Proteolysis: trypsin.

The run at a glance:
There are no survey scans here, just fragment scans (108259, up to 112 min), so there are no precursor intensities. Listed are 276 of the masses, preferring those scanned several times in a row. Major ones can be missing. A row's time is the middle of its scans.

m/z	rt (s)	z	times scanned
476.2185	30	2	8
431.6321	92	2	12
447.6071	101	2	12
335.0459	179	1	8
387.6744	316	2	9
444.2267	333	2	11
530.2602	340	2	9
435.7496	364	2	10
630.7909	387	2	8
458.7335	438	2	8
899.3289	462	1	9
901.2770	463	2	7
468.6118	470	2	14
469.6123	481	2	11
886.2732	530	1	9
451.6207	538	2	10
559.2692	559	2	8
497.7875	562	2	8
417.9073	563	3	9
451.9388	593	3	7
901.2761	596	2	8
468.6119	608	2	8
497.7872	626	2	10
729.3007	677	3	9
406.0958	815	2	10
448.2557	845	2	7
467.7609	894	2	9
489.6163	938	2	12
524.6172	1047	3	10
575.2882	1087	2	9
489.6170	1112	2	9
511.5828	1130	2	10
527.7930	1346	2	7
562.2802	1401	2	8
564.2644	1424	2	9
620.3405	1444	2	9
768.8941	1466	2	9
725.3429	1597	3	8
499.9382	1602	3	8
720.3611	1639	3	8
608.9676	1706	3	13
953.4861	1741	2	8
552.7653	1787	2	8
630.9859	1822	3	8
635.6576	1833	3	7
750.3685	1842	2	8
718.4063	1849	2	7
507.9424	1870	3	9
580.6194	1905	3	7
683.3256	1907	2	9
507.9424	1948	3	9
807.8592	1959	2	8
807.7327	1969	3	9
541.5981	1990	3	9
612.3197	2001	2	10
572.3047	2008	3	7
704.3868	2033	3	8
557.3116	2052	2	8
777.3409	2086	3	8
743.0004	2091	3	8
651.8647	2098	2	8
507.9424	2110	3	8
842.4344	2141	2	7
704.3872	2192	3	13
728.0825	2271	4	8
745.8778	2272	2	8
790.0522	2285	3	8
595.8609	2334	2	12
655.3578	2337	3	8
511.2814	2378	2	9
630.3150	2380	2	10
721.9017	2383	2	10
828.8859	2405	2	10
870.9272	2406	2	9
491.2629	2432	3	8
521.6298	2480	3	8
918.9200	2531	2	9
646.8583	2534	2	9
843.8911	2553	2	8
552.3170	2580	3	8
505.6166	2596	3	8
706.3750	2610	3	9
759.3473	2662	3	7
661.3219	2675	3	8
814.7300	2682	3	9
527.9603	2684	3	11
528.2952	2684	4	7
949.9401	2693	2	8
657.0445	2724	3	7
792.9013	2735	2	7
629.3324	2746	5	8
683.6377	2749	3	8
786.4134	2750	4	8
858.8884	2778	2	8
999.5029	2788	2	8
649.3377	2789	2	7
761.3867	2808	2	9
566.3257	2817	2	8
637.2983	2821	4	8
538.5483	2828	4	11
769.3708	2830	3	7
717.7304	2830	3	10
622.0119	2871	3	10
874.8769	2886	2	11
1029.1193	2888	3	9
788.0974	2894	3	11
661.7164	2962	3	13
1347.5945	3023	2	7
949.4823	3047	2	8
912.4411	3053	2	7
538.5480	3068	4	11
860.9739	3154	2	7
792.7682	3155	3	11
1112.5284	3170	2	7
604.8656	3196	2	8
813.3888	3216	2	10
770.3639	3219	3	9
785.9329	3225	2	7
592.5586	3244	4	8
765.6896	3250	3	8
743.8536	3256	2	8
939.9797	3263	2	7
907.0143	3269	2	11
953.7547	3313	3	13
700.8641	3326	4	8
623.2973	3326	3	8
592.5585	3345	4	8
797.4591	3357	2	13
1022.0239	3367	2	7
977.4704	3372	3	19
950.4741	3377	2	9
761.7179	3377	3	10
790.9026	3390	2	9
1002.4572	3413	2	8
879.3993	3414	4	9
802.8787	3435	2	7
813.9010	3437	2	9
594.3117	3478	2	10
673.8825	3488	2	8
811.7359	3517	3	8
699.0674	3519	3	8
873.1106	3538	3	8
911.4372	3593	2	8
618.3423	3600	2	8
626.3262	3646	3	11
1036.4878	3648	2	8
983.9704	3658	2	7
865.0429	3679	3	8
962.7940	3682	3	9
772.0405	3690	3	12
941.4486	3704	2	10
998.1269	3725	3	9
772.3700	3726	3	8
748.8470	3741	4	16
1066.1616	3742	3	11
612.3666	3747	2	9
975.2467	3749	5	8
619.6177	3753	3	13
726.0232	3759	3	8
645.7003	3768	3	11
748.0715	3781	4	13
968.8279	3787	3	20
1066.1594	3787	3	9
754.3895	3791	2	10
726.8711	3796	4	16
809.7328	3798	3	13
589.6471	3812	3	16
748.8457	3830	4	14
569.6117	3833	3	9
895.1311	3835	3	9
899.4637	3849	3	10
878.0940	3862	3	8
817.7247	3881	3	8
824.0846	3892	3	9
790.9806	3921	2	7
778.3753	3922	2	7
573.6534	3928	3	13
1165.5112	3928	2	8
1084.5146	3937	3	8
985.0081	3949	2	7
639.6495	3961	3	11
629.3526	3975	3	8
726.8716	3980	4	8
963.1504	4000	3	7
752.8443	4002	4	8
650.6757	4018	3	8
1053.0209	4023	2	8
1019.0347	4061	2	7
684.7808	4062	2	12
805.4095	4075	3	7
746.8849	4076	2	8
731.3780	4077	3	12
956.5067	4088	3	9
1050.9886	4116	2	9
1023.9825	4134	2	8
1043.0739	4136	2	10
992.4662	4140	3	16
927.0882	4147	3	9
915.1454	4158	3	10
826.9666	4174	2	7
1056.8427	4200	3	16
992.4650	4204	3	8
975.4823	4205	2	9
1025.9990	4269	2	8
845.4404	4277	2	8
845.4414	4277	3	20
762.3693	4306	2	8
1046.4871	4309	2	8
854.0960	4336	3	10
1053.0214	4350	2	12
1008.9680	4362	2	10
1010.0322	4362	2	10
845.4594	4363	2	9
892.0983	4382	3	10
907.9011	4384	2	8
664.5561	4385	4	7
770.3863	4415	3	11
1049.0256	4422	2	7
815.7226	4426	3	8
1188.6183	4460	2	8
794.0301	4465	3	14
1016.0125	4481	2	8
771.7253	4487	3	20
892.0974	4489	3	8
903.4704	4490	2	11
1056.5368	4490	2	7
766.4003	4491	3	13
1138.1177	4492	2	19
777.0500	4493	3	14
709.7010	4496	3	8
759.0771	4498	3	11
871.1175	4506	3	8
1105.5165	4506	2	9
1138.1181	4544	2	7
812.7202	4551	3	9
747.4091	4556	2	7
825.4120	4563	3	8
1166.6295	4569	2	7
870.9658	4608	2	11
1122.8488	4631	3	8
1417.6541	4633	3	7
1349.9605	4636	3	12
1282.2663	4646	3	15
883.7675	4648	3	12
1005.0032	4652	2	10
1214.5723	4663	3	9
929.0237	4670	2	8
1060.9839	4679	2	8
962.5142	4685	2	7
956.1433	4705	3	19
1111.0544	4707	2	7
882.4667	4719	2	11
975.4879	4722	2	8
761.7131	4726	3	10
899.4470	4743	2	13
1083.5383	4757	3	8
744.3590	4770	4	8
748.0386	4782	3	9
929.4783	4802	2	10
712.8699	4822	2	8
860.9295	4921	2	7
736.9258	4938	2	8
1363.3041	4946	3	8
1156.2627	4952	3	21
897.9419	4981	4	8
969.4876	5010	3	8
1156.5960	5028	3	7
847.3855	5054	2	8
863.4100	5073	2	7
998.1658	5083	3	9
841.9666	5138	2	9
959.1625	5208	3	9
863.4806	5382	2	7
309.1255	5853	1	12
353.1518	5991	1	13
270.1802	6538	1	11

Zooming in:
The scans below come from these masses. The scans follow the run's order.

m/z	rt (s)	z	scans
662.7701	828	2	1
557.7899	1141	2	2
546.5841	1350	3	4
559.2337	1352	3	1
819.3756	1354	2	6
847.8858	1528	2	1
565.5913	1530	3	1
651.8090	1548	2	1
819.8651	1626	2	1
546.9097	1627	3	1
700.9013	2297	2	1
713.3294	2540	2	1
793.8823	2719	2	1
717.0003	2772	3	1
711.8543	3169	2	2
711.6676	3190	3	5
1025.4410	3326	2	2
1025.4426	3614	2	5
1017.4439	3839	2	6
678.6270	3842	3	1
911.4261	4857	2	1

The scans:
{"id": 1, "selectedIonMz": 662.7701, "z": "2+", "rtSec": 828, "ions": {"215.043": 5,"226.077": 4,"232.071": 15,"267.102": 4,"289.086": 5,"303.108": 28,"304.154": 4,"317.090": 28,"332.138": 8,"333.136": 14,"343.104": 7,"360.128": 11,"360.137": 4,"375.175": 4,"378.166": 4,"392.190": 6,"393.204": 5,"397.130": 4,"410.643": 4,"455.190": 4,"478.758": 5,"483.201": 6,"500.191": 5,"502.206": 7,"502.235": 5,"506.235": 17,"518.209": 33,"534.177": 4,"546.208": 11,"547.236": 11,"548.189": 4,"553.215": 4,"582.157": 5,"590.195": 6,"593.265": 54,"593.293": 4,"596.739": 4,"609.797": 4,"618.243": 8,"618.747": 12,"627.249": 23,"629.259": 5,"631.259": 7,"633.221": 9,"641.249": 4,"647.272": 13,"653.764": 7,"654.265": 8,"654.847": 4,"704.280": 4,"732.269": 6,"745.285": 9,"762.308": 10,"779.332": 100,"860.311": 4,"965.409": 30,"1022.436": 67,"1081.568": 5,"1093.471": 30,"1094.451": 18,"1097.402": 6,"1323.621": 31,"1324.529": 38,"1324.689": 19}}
Suggested sequence: AC[+57.0215]AGWDASNNMK [99%]
Matched peaks: 779.332 [y7], 1022.436 [y9], 593.265 [y5], 1324.529 [p], 1093.471 [y10], 965.409 [y8], 303.108 [b3], 627.249 [y11 2+], 506.235 [y4], 232.071 [b2], 647.272 [y6-NH3], 618.747 [y11-NH3 2+], 546.208 [b5], 360.128 [NNM internal], 547.236 [y10 2+], 762.308 [y7-NH3], 332.138 [a4], 654.265 [p-NH3 2+], 618.243 [y11-H2O 2+], 653.764 [p-H2O 2+], 732.269 [b7], 392.190 [y3], 483.201 [y8 2+], 360.137 [b4], 375.175 [y3-NH3], 704.280 [a7]

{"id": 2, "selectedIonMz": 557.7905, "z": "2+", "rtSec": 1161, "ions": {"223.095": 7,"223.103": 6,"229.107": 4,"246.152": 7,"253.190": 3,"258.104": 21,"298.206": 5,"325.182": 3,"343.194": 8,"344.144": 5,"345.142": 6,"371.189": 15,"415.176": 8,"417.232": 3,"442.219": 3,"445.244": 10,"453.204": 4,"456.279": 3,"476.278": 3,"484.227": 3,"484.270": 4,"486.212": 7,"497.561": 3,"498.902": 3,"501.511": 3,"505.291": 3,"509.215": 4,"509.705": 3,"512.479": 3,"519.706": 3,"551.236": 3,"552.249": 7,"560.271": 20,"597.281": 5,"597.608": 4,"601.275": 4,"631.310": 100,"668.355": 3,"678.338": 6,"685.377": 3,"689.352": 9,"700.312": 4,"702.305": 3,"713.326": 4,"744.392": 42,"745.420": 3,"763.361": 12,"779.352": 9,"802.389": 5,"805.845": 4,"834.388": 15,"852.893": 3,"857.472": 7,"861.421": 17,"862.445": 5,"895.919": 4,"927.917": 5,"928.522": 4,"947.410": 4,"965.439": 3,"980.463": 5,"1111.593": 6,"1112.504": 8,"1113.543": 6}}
Suggested sequence: ADALIADAQAR [99%]
Matched peaks: 631.310 [y6], 744.392 [y7], 258.104 [b3], 560.271 [y5], 371.189 [b4], 445.244 [y4], 343.194 [a4], 857.472 [y8], 246.152 [y2], 298.206 [ALI internal], 928.522 [y9], 484.270 [b5]

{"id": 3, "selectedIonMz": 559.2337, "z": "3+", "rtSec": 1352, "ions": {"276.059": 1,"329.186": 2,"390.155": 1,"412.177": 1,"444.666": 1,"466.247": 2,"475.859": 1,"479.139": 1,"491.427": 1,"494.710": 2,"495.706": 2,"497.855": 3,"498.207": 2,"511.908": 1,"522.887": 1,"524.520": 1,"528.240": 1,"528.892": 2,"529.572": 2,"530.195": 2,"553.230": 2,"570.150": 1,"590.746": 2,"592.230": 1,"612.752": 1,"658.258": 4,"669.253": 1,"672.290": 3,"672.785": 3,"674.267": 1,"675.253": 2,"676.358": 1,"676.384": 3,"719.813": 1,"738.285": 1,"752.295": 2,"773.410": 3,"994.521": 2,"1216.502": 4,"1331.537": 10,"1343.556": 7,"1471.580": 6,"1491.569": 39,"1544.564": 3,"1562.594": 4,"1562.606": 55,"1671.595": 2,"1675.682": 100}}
Suggested sequence: IAC[+57.0215]DVEC[+57.0215]NPLHGPR, carrying a calcium ion in place of two protons (+37.947 Da) at an undetermined site [90%]
Matched peaks: 1675.682 [p], 1562.606 [y13], 1491.569 [y12], 1331.537 [y11], 1216.502 [y10], 676.384 [y6], 466.247 [y4], 553.230 [p-H2O 3+]

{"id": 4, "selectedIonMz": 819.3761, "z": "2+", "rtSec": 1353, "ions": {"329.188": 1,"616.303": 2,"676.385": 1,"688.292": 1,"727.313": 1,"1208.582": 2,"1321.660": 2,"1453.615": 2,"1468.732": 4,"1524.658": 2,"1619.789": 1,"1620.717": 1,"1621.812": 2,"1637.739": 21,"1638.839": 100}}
Relative to scan 3, the neutral mass is about 37.94 Da lighter. The peaks in common include scan 3's y6. Shifted by that mass: scan 3's y12 to 1453.615, y13 to 1524.658.
Suggested sequence: IAC[+57.0215]DVEC[+57.0215]NPLHGPR [90%]
Matched peaks: 1637.739 [p], 1453.615 [y12], 1524.658 [y13], 676.385 [y6], 688.292 [b6], 329.188 [y3], 727.313 [y12 2+]

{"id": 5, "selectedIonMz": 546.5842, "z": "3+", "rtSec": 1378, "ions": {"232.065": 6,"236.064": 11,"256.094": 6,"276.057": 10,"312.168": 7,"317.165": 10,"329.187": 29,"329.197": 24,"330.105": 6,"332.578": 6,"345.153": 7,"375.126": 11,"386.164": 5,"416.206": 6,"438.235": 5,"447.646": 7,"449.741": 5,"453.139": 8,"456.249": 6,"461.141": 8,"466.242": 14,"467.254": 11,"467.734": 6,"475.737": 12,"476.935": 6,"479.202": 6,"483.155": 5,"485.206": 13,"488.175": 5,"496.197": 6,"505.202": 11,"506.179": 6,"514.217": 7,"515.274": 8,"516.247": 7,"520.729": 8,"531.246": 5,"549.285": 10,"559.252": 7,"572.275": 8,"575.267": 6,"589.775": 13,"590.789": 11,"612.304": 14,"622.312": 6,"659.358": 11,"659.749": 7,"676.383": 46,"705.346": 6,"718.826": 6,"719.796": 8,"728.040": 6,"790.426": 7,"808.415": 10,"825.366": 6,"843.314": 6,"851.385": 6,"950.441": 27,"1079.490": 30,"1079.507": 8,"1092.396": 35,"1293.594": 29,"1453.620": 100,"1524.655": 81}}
Same neutral mass as scan 4, in a different charge state and at about the same time. Shared peaks include that scan's y3, y6, y12 and y13.
Suggested sequence: IAC[+57.0215]DVEC[+57.0215]NPLHGPR [99%]
Matched peaks: 1453.620 [y12], 1524.655 [y13], 676.383 [y6], 1293.594 [y11], 329.197 [y3], 466.242 [y4], 475.737 [y8 2+], 659.358 [y6-NH3], 317.165 [a3], 1079.507 [y9], 312.168 [y3-NH3], 790.426 [y7], 345.153 [b3], 559.252 [b5], 531.246 [y9-H2O 2+]

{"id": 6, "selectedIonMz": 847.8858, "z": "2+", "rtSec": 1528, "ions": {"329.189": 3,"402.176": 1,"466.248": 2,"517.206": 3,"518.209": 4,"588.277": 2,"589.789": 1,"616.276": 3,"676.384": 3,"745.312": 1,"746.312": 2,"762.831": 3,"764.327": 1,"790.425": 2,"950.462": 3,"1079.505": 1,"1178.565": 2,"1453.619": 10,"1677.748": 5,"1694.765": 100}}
Compared with scan 4, the neutral mass is about 57.02 Da heavier. The peaks in common include that scan's y3, y6 and y12. Moved by the same mass: that scan's b6 to 745.312.
Suggested sequence: [+57.0215]-IAC[+57.0215]DVEC[+57.0215]NPLHGPR [90%]
Matched peaks: 1694.765 [p], 1453.619 [y12], 676.384 [y6], 762.831 [y13 2+], 329.189 [y3], 517.206 [b4], 950.462 [y8], 616.276 [b5], 790.425 [y7], 466.248 [y4], 588.277 [a5], 1178.565 [y10], 745.312 [b6], 1079.505 [y9], 402.176 [b3], 589.789 [y10 2+]

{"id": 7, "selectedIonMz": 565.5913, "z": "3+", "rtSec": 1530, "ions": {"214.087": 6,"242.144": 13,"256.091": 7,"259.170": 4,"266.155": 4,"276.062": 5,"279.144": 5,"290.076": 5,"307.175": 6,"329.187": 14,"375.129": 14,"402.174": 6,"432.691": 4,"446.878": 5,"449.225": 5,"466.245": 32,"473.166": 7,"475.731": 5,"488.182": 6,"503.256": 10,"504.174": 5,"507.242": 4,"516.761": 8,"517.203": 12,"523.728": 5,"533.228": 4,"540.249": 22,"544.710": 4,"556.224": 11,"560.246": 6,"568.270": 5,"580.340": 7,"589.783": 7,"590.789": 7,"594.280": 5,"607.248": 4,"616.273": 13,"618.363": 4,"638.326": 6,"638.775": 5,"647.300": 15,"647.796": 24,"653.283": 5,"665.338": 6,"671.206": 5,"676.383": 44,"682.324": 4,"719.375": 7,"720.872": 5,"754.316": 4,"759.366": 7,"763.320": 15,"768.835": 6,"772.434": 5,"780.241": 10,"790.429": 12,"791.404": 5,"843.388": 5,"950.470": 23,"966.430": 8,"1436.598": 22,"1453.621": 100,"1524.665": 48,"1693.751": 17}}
The same neutral mass as scan 6, at another charge and at about the same time. Shared peaks include that scan's b5, y3, y4, y6, y7, y8, y10 2+ and y12.
Suggested sequence: [+57.0215]-IAC[+57.0215]DVEC[+57.0215]NPLHGPR [85%]; else another sequence or form [15%]
Matched peaks: 1453.621 [y12], 1524.665 [y13], 676.383 [y6], 466.245 [y4], 950.470 [y8], 1436.598 [y12-NH3], 540.249 [y9 2+], 647.300 [y11 2+], 375.129 [C[+57.0215]DV internal], 329.187 [y3], 242.144 [b2], 616.273 [b5], 517.203 [b4], 790.429 [y7], 589.783 [y10 2+], 402.174 [b3], 475.731 [y8 2+], 638.775 [y11-NH3 2+], 504.174 [C[+57.0215]DVE internal], 276.062 [C[+57.0215]D internal], 449.225 [y4-NH3], 290.076 [EC[+57.0215] internal], 754.316 [y13-NH3 2+]

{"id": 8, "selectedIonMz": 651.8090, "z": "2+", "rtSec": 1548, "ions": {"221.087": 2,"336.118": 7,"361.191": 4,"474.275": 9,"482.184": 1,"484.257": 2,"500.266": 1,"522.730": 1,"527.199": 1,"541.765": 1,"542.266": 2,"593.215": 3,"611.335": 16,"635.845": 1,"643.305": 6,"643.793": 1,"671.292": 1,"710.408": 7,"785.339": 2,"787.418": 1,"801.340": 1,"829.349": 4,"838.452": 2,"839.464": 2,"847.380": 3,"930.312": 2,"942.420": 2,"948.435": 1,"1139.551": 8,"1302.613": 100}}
Suggested sequence: unknown

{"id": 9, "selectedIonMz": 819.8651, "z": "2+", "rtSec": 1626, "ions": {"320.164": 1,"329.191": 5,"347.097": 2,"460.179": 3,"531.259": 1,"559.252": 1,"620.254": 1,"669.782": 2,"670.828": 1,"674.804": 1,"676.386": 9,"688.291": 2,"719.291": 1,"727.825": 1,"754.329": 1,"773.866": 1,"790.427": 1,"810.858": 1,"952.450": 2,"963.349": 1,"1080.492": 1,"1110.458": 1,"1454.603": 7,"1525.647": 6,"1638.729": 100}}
Relative to scan 4, this peptide measures about 0.98 Da heavier. Shared peaks include that scan's b6, y3 and y6. Shifted by that mass: that scan's y12 to 1454.603, y13 to 1525.647.
Suggested sequence: IAC[+57.0215]DVEC[+57.0215]N[+0.9840]PLHGPR [90%]
Matched peaks: 1638.729 [p], 676.386 [y6], 1454.603 [y12], 1525.647 [y13], 329.191 [y3], 460.179 [b4], 688.291 [b6], 1080.492 [y9], 559.252 [b5], 531.259 [a5], 963.349 [b8], 719.291 [y12-NH3 2+], 810.858 [p-H2O 2+], 754.329 [y13-H2O 2+]

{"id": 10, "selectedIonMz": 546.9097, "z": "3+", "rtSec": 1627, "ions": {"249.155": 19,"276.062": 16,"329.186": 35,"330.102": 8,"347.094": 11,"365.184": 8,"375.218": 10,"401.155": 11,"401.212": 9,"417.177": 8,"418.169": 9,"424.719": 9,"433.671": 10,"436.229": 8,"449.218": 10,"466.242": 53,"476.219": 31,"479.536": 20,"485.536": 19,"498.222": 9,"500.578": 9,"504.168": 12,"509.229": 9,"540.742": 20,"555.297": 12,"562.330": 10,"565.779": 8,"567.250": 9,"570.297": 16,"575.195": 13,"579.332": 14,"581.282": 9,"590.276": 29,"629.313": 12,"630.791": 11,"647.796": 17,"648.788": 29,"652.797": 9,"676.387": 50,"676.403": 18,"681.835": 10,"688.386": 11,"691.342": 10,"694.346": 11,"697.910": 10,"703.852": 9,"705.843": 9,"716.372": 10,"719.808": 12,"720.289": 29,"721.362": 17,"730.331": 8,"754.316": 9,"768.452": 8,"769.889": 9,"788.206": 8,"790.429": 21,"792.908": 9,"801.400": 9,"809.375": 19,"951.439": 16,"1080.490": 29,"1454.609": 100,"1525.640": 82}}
The same neutral mass as scan 9, in a different charge state and at about the same time. Shared peaks include that scan's y3, y6, y9, y12 and y13.
Suggested sequence: IAC[+57.0215]DVEC[+57.0215]N[+0.9840]PLHGPR [99%]
Matched peaks: 1454.609 [y12], 1525.640 [y13], 466.242 [y4], 676.387 [y6], 329.186 [y3], 476.219 [y8 2+], 590.276 [y10 2+], 1080.490 [y9], 540.742 [y9 2+], 485.536 [y12 3+], 647.796 [y11 2+], 951.439 [y8], 579.332 [y5], 504.168 [C[+57.0215]DVE internal], 449.218 [y4-NH3], 754.316 [y13-H2O 2+], 581.282 [y10-H2O 2+]

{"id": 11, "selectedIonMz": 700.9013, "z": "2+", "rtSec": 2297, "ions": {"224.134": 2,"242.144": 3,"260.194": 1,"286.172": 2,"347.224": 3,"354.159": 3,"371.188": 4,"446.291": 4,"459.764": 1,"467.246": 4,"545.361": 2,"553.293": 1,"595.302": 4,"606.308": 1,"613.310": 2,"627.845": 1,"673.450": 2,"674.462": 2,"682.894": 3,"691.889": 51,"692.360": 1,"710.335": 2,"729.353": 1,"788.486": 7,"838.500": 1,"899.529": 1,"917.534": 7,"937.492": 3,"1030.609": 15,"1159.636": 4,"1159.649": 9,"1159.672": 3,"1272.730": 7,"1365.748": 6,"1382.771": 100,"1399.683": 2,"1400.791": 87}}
Suggested sequence: QLELEDKVVSIK [99%]
Matched peaks: 1400.791 [p], 691.889 [p-H2O 2+], 1030.609 [y9], 1159.649 [y10], 788.486 [y7], 917.534 [y8], 1272.730 [y11], 467.246 [b4-NH3], 595.302 [b5-H2O], 371.188 [b3], 446.291 [y4], 347.224 [y3], 242.144 [b2], 354.159 [b3-NH3], 937.492 [b8-H2O], 545.361 [y5], 710.335 [b6-H2O], 673.450 [y6], 224.134 [b2-H2O], 613.310 [b5], 286.172 [VVS internal], 260.194 [y2], 899.529 [y8-H2O], 627.845 [b11 2+]

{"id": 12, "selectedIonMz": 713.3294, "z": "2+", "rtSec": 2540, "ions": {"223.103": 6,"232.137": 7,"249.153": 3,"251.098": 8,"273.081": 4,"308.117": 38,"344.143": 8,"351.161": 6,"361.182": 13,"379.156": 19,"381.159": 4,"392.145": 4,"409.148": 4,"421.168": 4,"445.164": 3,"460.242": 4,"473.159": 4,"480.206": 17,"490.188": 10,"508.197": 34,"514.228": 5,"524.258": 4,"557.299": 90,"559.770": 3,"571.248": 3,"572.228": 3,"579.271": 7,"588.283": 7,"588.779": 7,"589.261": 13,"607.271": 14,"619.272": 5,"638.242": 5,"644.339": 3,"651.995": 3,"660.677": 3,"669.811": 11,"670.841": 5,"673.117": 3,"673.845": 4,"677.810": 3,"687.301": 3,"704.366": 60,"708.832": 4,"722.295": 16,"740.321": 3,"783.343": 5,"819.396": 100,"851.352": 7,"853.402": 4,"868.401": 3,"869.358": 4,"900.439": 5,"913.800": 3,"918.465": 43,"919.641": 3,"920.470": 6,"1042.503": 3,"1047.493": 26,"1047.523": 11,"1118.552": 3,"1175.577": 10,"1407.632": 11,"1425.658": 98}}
Suggested sequence: SYGAEVDFPVEGR [99%]
Matched peaks: 819.396 [y7], 1425.658 [p], 557.299 [y5], 704.366 [y6], 918.465 [y8], 308.117 [b3], 508.197 [b5], 1047.493 [b10-H2O], 379.156 [b4], 480.206 [a5], 722.295 [b7], 607.271 [b6], 589.261 [b6-H2O], 361.182 [y3], 669.811 [y12 2+], 1047.523 [y9], 490.188 [b5-H2O], 1175.577 [y11], 251.098 [b2], 344.143 [EVD internal], 588.779 [y11 2+ isotope], 579.271 [y11-H2O 2+], 232.137 [y2], 588.283 [y11 2+], 851.352 [b8-H2O], 223.103 [a2], 351.161 [a4], 900.439 [y8-H2O], 421.168 [YGAE internal], 524.258 [y9 2+], 460.242 [y4], 869.358 [b8], 1118.552 [y10], 559.770 [y10 2+]

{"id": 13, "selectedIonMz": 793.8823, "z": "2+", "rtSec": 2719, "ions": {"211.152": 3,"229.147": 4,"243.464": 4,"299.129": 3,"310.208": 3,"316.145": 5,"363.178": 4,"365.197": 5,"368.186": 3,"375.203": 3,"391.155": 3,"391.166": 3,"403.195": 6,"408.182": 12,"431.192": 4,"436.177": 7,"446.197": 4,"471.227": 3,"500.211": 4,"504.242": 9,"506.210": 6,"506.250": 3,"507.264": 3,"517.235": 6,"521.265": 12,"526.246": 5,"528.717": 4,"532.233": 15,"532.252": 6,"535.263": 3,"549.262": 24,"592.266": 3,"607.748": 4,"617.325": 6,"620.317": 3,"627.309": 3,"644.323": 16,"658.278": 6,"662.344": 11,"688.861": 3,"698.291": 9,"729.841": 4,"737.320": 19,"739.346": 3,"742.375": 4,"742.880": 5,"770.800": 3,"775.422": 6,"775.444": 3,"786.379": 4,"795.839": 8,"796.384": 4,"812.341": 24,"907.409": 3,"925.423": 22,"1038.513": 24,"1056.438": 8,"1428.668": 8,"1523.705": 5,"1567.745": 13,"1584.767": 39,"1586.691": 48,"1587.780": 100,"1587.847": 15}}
Suggested sequence: TGNYLLLNGDYESK [90%]
Matched peaks: 1038.513 [y9], 549.262 [b5], 812.341 [y7], 925.423 [y8], 644.323 [b6-H2O], 532.233 [b5-NH3], 408.182 [a4], 521.265 [a5], 662.344 [b6], 698.291 [y6], 1428.668 [y12], 436.177 [b4], 526.246 [y4], 363.178 [y3], 775.444 [b7], 907.409 [y8-H2O]

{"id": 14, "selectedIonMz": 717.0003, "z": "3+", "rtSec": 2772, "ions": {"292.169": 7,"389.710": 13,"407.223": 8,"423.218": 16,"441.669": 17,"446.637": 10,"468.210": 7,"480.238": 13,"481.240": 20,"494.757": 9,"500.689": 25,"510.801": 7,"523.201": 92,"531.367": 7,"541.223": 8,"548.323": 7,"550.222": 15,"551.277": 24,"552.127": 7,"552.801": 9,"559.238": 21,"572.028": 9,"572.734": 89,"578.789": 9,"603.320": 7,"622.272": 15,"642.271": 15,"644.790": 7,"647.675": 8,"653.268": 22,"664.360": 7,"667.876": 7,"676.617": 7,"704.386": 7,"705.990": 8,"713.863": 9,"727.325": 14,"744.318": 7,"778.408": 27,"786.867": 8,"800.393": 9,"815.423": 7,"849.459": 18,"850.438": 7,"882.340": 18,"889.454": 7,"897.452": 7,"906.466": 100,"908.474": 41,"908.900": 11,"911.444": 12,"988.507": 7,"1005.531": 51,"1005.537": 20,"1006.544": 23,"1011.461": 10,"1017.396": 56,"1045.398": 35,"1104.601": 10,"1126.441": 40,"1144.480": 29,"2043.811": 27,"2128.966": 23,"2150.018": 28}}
Suggested sequence: RYGM[+15.9949]EDNYVVGANIAGFEK [99%]
Matched peaks: 906.466 [y9], 523.201 [b8 2+], 572.734 [b9 2+], 1126.441 [b9-H2O], 1045.398 [b8], 1144.480 [b9], 778.408 [y7], 551.277 [y5], 1006.544 [y10 isotope], 653.268 [b5], 1005.537 [y10], 882.340 [b7], 849.459 [y8], 441.669 [b7 2+], 423.218 [y3], 622.272 [b10 2+], 642.271 [b11-NH3 2+], 389.710 [y7 2+], 480.238 [y4], 1104.601 [y11], 494.757 [y10-NH3 2+], 552.801 [y11 2+], 988.507 [y10-NH3], 664.360 [y6], 889.454 [y9-NH3]

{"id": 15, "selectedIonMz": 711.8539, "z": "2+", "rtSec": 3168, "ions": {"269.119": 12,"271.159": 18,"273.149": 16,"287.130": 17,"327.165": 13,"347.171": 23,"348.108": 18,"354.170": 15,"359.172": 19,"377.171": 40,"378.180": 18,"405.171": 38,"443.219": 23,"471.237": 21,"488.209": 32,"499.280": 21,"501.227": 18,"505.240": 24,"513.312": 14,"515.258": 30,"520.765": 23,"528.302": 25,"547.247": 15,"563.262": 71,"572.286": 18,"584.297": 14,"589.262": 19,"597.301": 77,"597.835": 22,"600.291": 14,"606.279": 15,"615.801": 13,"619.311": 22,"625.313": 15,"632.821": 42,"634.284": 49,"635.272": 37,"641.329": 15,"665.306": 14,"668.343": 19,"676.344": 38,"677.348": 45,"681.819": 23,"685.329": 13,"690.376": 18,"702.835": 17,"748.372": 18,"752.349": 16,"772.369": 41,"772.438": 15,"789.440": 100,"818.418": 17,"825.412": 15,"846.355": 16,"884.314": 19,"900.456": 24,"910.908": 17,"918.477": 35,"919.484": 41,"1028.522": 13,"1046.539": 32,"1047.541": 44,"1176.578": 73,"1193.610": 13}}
Suggested sequence: SAAFQEIIDTAEK [99%]
Matched peaks: 789.440 [y7], 597.301 [y10 2+], 1176.578 [y10-NH3], 563.262 [y5], 634.284 [b6], 632.821 [y11 2+], 919.484 [y8 isotope], 676.344 [y6], 918.477 [y8], 1046.539 [y9], 488.209 [b5-NH3], 515.258 [y9-NH3 2+], 505.240 [b5], 900.456 [y8-H2O], 347.171 [AFQ internal], 359.172 [b4-H2O], 668.343 [y12 2+], 1028.522 [y9-H2O], 1193.610 [y10]

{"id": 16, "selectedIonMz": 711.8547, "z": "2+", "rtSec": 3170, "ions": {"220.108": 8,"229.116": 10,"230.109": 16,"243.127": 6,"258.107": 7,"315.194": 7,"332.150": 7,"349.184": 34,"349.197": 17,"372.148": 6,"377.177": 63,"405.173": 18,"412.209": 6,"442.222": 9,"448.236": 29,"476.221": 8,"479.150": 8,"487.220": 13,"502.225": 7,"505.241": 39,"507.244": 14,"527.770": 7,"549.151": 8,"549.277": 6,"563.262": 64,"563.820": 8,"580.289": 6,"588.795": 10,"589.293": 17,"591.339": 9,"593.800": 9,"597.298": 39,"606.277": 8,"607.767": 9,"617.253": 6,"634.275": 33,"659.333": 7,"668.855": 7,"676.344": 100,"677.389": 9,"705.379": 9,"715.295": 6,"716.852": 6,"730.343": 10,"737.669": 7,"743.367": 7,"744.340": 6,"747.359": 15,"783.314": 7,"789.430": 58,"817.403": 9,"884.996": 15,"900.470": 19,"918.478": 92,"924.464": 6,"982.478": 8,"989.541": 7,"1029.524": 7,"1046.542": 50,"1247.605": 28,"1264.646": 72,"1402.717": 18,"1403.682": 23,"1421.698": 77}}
The same precursor as scan 15 and at about the same time. The peaks in common include that scan's b5, b6, y5, y6, y7, y8, y9 and y10 2+.
Suggested sequence: SAAFQEIIDTAEK [99%]
Matched peaks: 676.344 [y6], 918.478 [y8], 1264.646 [y11], 563.262 [y5], 377.177 [b4], 789.430 [y7], 1046.542 [y9], 597.298 [y10 2+], 505.241 [b5], 349.184 [a4], 634.275 [b6], 448.236 [y4], 1247.605 [y11-NH3], 900.470 [y8-H2O], 405.173 [FQE internal], 230.109 [b3], 747.359 [b7], 487.220 [b5-H2O], 588.795 [y10-NH3 2+], 730.343 [b7-NH3], 229.116 [ID internal], 258.107 [QE internal], 659.333 [y12-H2O 2+], 617.253 [b6-NH3]

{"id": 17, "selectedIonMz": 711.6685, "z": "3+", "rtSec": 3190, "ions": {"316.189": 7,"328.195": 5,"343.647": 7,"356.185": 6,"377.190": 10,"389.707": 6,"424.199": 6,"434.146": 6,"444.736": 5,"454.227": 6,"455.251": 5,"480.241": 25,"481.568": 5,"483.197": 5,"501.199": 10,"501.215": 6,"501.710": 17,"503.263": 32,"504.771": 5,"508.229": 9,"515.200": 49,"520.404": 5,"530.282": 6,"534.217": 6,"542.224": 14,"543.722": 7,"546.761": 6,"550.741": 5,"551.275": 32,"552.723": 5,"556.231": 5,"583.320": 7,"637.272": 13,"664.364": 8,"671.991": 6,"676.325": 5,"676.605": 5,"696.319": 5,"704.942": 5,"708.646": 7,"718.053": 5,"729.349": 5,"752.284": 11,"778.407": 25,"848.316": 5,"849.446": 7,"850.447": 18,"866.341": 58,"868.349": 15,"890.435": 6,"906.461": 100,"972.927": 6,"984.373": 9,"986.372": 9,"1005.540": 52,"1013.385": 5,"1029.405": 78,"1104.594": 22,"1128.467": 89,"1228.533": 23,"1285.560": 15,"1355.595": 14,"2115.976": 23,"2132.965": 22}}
Against scan 14, this peptide measures about 16.00 Da lighter. Recurring here: that scan's y5, y6, y7, y7 2+, y8, y9, y10 and y11. Moved by the same mass, divided by the ion's charge: that scan's b5 to 637.272, b7 to 866.341, b8 to 1029.405, b8 2+ to 515.200, b9 to 1128.467.
Suggested sequence: RYGMEDNYVVGANIAGFEK [99%]
Matched peaks: 906.461 [y9], 1128.467 [b9], 1029.405 [b8], 866.341 [b7], 1005.540 [y10], 515.200 [b8 2+], 551.275 [y5], 503.263 [y10 2+], 480.241 [y4], 778.407 [y7], 1104.594 [y11], 1355.595 [b12], 637.272 [b5], 752.284 [b6], 377.190 [b3], 508.229 [b4], 664.364 [y6], 849.446 [y8], 389.707 [y7 2+], 848.316 [b7-H2O], 444.736 [y9-H2O 2+], 556.231 [b9-NH3 2+]

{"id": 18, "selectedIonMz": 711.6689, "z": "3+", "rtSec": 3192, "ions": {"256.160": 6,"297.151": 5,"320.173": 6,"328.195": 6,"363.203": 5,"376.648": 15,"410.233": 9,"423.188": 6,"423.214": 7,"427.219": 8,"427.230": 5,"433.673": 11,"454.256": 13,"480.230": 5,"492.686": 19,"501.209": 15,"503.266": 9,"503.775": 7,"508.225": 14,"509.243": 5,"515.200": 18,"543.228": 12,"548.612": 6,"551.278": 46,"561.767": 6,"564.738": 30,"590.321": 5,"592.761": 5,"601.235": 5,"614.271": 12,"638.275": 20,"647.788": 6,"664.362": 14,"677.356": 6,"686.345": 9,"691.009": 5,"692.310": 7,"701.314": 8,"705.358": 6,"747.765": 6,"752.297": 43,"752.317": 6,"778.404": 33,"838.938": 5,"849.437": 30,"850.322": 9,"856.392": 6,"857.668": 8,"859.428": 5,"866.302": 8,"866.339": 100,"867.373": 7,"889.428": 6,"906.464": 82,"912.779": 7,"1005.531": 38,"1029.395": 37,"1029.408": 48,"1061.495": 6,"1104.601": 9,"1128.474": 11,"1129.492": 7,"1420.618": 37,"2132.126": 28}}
Same precursor as scan 17 and at about the same time. Shared peaks include scan 17's y5, y6, y7, y8, y9, y10, y10 2+ and y11.
Suggested sequence: RYGMEDNYVVGANIAGFEK [99%]
Matched peaks: 866.339 [b7], 906.464 [y9], 1029.408 [b8], 551.278 [y5], 752.297 [b6], 1005.531 [y10], 778.404 [y7], 849.437 [y8], 564.738 [b9 2+], 515.200 [b8 2+], 376.648 [b6 2+], 508.225 [b4], 664.362 [y6], 614.271 [b10 2+], 1128.474 [b9], 433.673 [b7 2+], 1104.601 [y11], 503.266 [y10 2+], 423.214 [y3], 320.173 [b2], 889.428 [y9-NH3]

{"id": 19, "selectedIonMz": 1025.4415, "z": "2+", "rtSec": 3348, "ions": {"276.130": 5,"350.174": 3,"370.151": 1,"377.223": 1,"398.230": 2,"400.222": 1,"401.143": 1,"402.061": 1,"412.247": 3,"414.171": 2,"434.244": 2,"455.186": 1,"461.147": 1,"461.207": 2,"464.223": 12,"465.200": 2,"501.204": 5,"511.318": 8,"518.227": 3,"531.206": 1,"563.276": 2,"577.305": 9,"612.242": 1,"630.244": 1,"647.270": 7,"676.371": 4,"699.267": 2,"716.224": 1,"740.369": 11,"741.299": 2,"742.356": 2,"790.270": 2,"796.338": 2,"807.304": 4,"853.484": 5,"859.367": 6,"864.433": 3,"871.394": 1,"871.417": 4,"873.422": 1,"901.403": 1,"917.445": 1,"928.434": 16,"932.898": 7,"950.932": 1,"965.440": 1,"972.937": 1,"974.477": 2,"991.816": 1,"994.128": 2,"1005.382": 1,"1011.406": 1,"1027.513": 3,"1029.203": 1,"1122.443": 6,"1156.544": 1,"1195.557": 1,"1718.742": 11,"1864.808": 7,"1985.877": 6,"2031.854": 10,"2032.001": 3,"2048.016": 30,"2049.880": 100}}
Suggested sequence: ANFQGEC[+57.0215]SEVGMYLAM[+15.9949]AR [99%]
Matched peaks: 2049.880 [p], 928.434 [y8], 464.223 [y4], 740.369 [y6], 577.305 [y5], 1864.808 [y16], 647.270 [b6], 932.898 [y16 2+], 859.367 [y15 2+], 1122.443 [b10], 501.204 [b5-NH3], 676.371 [y6-CH4SO], 807.304 [b7], 871.417 [y7], 1027.513 [y9], 864.433 [y8-CH4SO], 518.227 [b5], 461.207 [b4], 790.270 [b7-NH3], 630.244 [b6-NH3], 1005.382 [b9-H2O], 1156.544 [y10]

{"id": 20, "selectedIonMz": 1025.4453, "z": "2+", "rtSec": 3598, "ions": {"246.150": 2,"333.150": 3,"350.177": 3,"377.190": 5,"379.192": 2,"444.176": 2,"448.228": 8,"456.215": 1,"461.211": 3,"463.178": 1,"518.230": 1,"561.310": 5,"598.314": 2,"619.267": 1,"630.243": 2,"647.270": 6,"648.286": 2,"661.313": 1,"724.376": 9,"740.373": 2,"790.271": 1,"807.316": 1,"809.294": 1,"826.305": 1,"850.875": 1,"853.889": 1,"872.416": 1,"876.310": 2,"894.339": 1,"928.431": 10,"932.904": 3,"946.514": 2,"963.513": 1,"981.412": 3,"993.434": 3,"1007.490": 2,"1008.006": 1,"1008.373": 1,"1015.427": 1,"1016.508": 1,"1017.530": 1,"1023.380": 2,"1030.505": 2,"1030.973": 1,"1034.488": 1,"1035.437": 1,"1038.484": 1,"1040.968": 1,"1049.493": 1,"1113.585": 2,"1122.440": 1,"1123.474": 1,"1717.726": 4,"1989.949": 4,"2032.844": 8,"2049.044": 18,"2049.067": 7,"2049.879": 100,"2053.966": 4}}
Same precursor as scan 19, but 4 min later. A modification may sit on another residue here, which would move the fragments between the two sites. Shared peaks include scan 19's b4, b5, b6, b7, b10, y8 and y16 2+.
Suggested sequence: ANFQGEC[+57.0215]SEVGM[+15.9949]YLAMAR [99%]
Matched peaks: 2049.879 [p], 928.431 [y8], 724.376 [y6], 448.228 [y4], 647.270 [b6], 377.190 [y3], 561.310 [y5], 1717.726 [y15], 461.211 [b4], 981.412 [y17-NH3 2+], 932.904 [y16 2+], 993.434 [p-CH4SO 2+], 333.150 [b3], 630.243 [b6-NH3], 1023.380 [b9], 444.176 [b4-NH3], 246.150 [y2], 876.310 [b8-H2O], 807.316 [b7], 1122.440 [b10], 894.339 [b8], 518.230 [b5], 790.271 [b7-NH3]

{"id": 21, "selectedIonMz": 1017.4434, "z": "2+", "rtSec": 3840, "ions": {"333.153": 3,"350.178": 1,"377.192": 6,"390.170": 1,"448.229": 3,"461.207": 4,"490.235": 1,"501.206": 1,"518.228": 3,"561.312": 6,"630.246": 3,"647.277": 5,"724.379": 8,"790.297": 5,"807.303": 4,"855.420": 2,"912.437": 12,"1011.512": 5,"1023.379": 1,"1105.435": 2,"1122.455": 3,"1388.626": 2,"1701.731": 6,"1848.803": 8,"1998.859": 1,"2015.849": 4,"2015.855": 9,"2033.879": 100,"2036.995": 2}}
Compared with scan 19, the neutral mass is about 16.00 Da lighter. The peaks in common include that scan's b4, b5, b6, b7 and b10. Moved by the same mass: scan 19's y4 to 448.229, y5 to 561.312, y6 to 724.379, y7 to 855.420, y8 to 912.437.
Suggested sequence: ANFQGEC[+57.0215]SEVGMYLAMAR [99%]
Matched peaks: 2033.879 [p], 912.437 [y8], 1848.803 [y16], 724.379 [y6], 1701.731 [y15], 377.192 [y3], 561.312 [y5], 647.277 [b6], 790.297 [b7-NH3], 1011.512 [y9], 807.303 [b7], 461.207 [b4], 630.246 [b6-NH3], 1122.455 [b10], 448.229 [y4], 333.153 [b3], 518.228 [b5], 855.420 [y7], 1105.435 [b10-NH3], 1023.379 [b9], 501.206 [b5-NH3], 490.235 [a5]

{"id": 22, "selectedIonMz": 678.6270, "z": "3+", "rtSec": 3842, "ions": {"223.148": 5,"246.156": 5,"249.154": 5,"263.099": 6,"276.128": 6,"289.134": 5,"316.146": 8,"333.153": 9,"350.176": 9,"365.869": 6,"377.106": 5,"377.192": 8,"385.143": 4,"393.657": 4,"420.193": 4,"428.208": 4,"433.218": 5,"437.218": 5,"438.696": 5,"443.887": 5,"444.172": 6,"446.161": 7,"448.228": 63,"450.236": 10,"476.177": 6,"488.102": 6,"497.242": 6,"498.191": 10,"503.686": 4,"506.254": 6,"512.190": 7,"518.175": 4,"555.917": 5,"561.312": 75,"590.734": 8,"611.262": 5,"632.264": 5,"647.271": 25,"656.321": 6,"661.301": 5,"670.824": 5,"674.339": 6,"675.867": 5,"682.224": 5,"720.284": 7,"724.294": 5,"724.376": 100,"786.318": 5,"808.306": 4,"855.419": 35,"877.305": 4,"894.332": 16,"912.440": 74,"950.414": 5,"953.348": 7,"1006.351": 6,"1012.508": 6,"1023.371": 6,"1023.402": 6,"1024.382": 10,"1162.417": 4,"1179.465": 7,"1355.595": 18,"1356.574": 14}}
The same neutral mass as scan 21, at another charge and at about the same time. Shared peaks include that scan's b6, b9, y3, y4, y5, y6, y7 and y8.
Suggested sequence: ANFQGEC[+57.0215]SEVGMYLAMAR [99%]
Matched peaks: 724.376 [y6], 561.312 [y5], 912.440 [y8], 448.228 [y4], 855.419 [y7], 647.271 [b6], 894.332 [b8], 333.153 [b3], 377.192 [y3], 316.146 [SEV internal], 1179.465 [b11], 1006.351 [b9-NH3], 506.254 [y9 2+], 1023.371 [b9], 476.177 [C[+57.0215]SEV internal], 377.106 [EC[+57.0215]S internal], 246.156 [y2], 428.208 [y7 2+], 877.305 [b8-NH3]

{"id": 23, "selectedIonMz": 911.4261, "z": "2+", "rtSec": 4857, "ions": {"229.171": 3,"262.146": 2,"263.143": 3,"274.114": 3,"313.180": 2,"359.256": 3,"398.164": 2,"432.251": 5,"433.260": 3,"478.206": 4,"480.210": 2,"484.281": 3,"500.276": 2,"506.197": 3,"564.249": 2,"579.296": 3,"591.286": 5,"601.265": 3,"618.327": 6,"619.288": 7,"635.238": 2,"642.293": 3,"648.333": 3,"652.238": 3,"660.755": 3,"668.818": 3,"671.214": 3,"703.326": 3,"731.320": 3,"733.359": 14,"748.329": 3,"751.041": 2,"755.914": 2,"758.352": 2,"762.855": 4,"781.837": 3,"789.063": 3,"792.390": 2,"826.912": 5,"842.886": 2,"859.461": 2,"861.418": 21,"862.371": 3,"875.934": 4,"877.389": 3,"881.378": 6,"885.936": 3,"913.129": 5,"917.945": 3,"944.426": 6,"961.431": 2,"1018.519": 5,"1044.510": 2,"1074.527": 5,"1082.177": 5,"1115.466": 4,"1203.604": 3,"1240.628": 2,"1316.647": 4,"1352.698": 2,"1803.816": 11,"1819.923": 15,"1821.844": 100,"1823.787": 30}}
Suggested sequence: FGDWLENVQDWGISR [99%]
Matched peaks: 1821.844 [p], 861.418 [y7], 733.359 [y6], 619.288 [b5], 944.426 [b8-NH3], 618.327 [y5], 432.251 [y4], 591.286 [a5], 1074.527 [y9], 478.206 [a4], 1316.647 [y11], 601.265 [b5-H2O], 506.197 [b4], 748.329 [b6], 862.371 [b7], 262.146 [y2], 961.431 [b8]

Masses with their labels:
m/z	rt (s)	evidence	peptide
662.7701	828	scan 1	AC[+57.0215]AGWDASNNMK
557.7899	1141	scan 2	ADALIADAQAR
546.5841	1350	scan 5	IAC[+57.0215]DVEC[+57.0215]NPLHGPR
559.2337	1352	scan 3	IAC[+57.0215]DVEC[+57.0215]NPLHGPR, carrying a calcium ion in place of two protons (+37.947 Da) at an undetermined site
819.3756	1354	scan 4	IAC[+57.0215]DVEC[+57.0215]NPLHGPR
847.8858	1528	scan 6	[+57.0215]-IAC[+57.0215]DVEC[+57.0215]NPLHGPR
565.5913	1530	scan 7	[+57.0215]-IAC[+57.0215]DVEC[+57.0215]NPLHGPR
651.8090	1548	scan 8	unknown
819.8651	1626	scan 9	IAC[+57.0215]DVEC[+57.0215]N[+0.9840]PLHGPR
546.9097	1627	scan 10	IAC[+57.0215]DVEC[+57.0215]N[+0.9840]PLHGPR
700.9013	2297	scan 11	QLELEDKVVSIK
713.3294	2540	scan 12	SYGAEVDFPVEGR
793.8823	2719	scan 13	TGNYLLLNGDYESK
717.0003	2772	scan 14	RYGM[+15.9949]EDNYVVGANIAGFEK
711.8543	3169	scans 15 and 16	SAAFQEIIDTAEK
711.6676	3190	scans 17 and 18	RYGMEDNYVVGANIAGFEK
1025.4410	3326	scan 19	ANFQGEC[+57.0215]SEVGMYLAM[+15.9949]AR
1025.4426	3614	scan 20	ANFQGEC[+57.0215]SEVGM[+15.9949]YLAMAR
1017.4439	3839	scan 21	ANFQGEC[+57.0215]SEVGMYLAMAR
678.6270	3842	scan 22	ANFQGEC[+57.0215]SEVGMYLAMAR
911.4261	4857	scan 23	FGDWLENVQDWGISR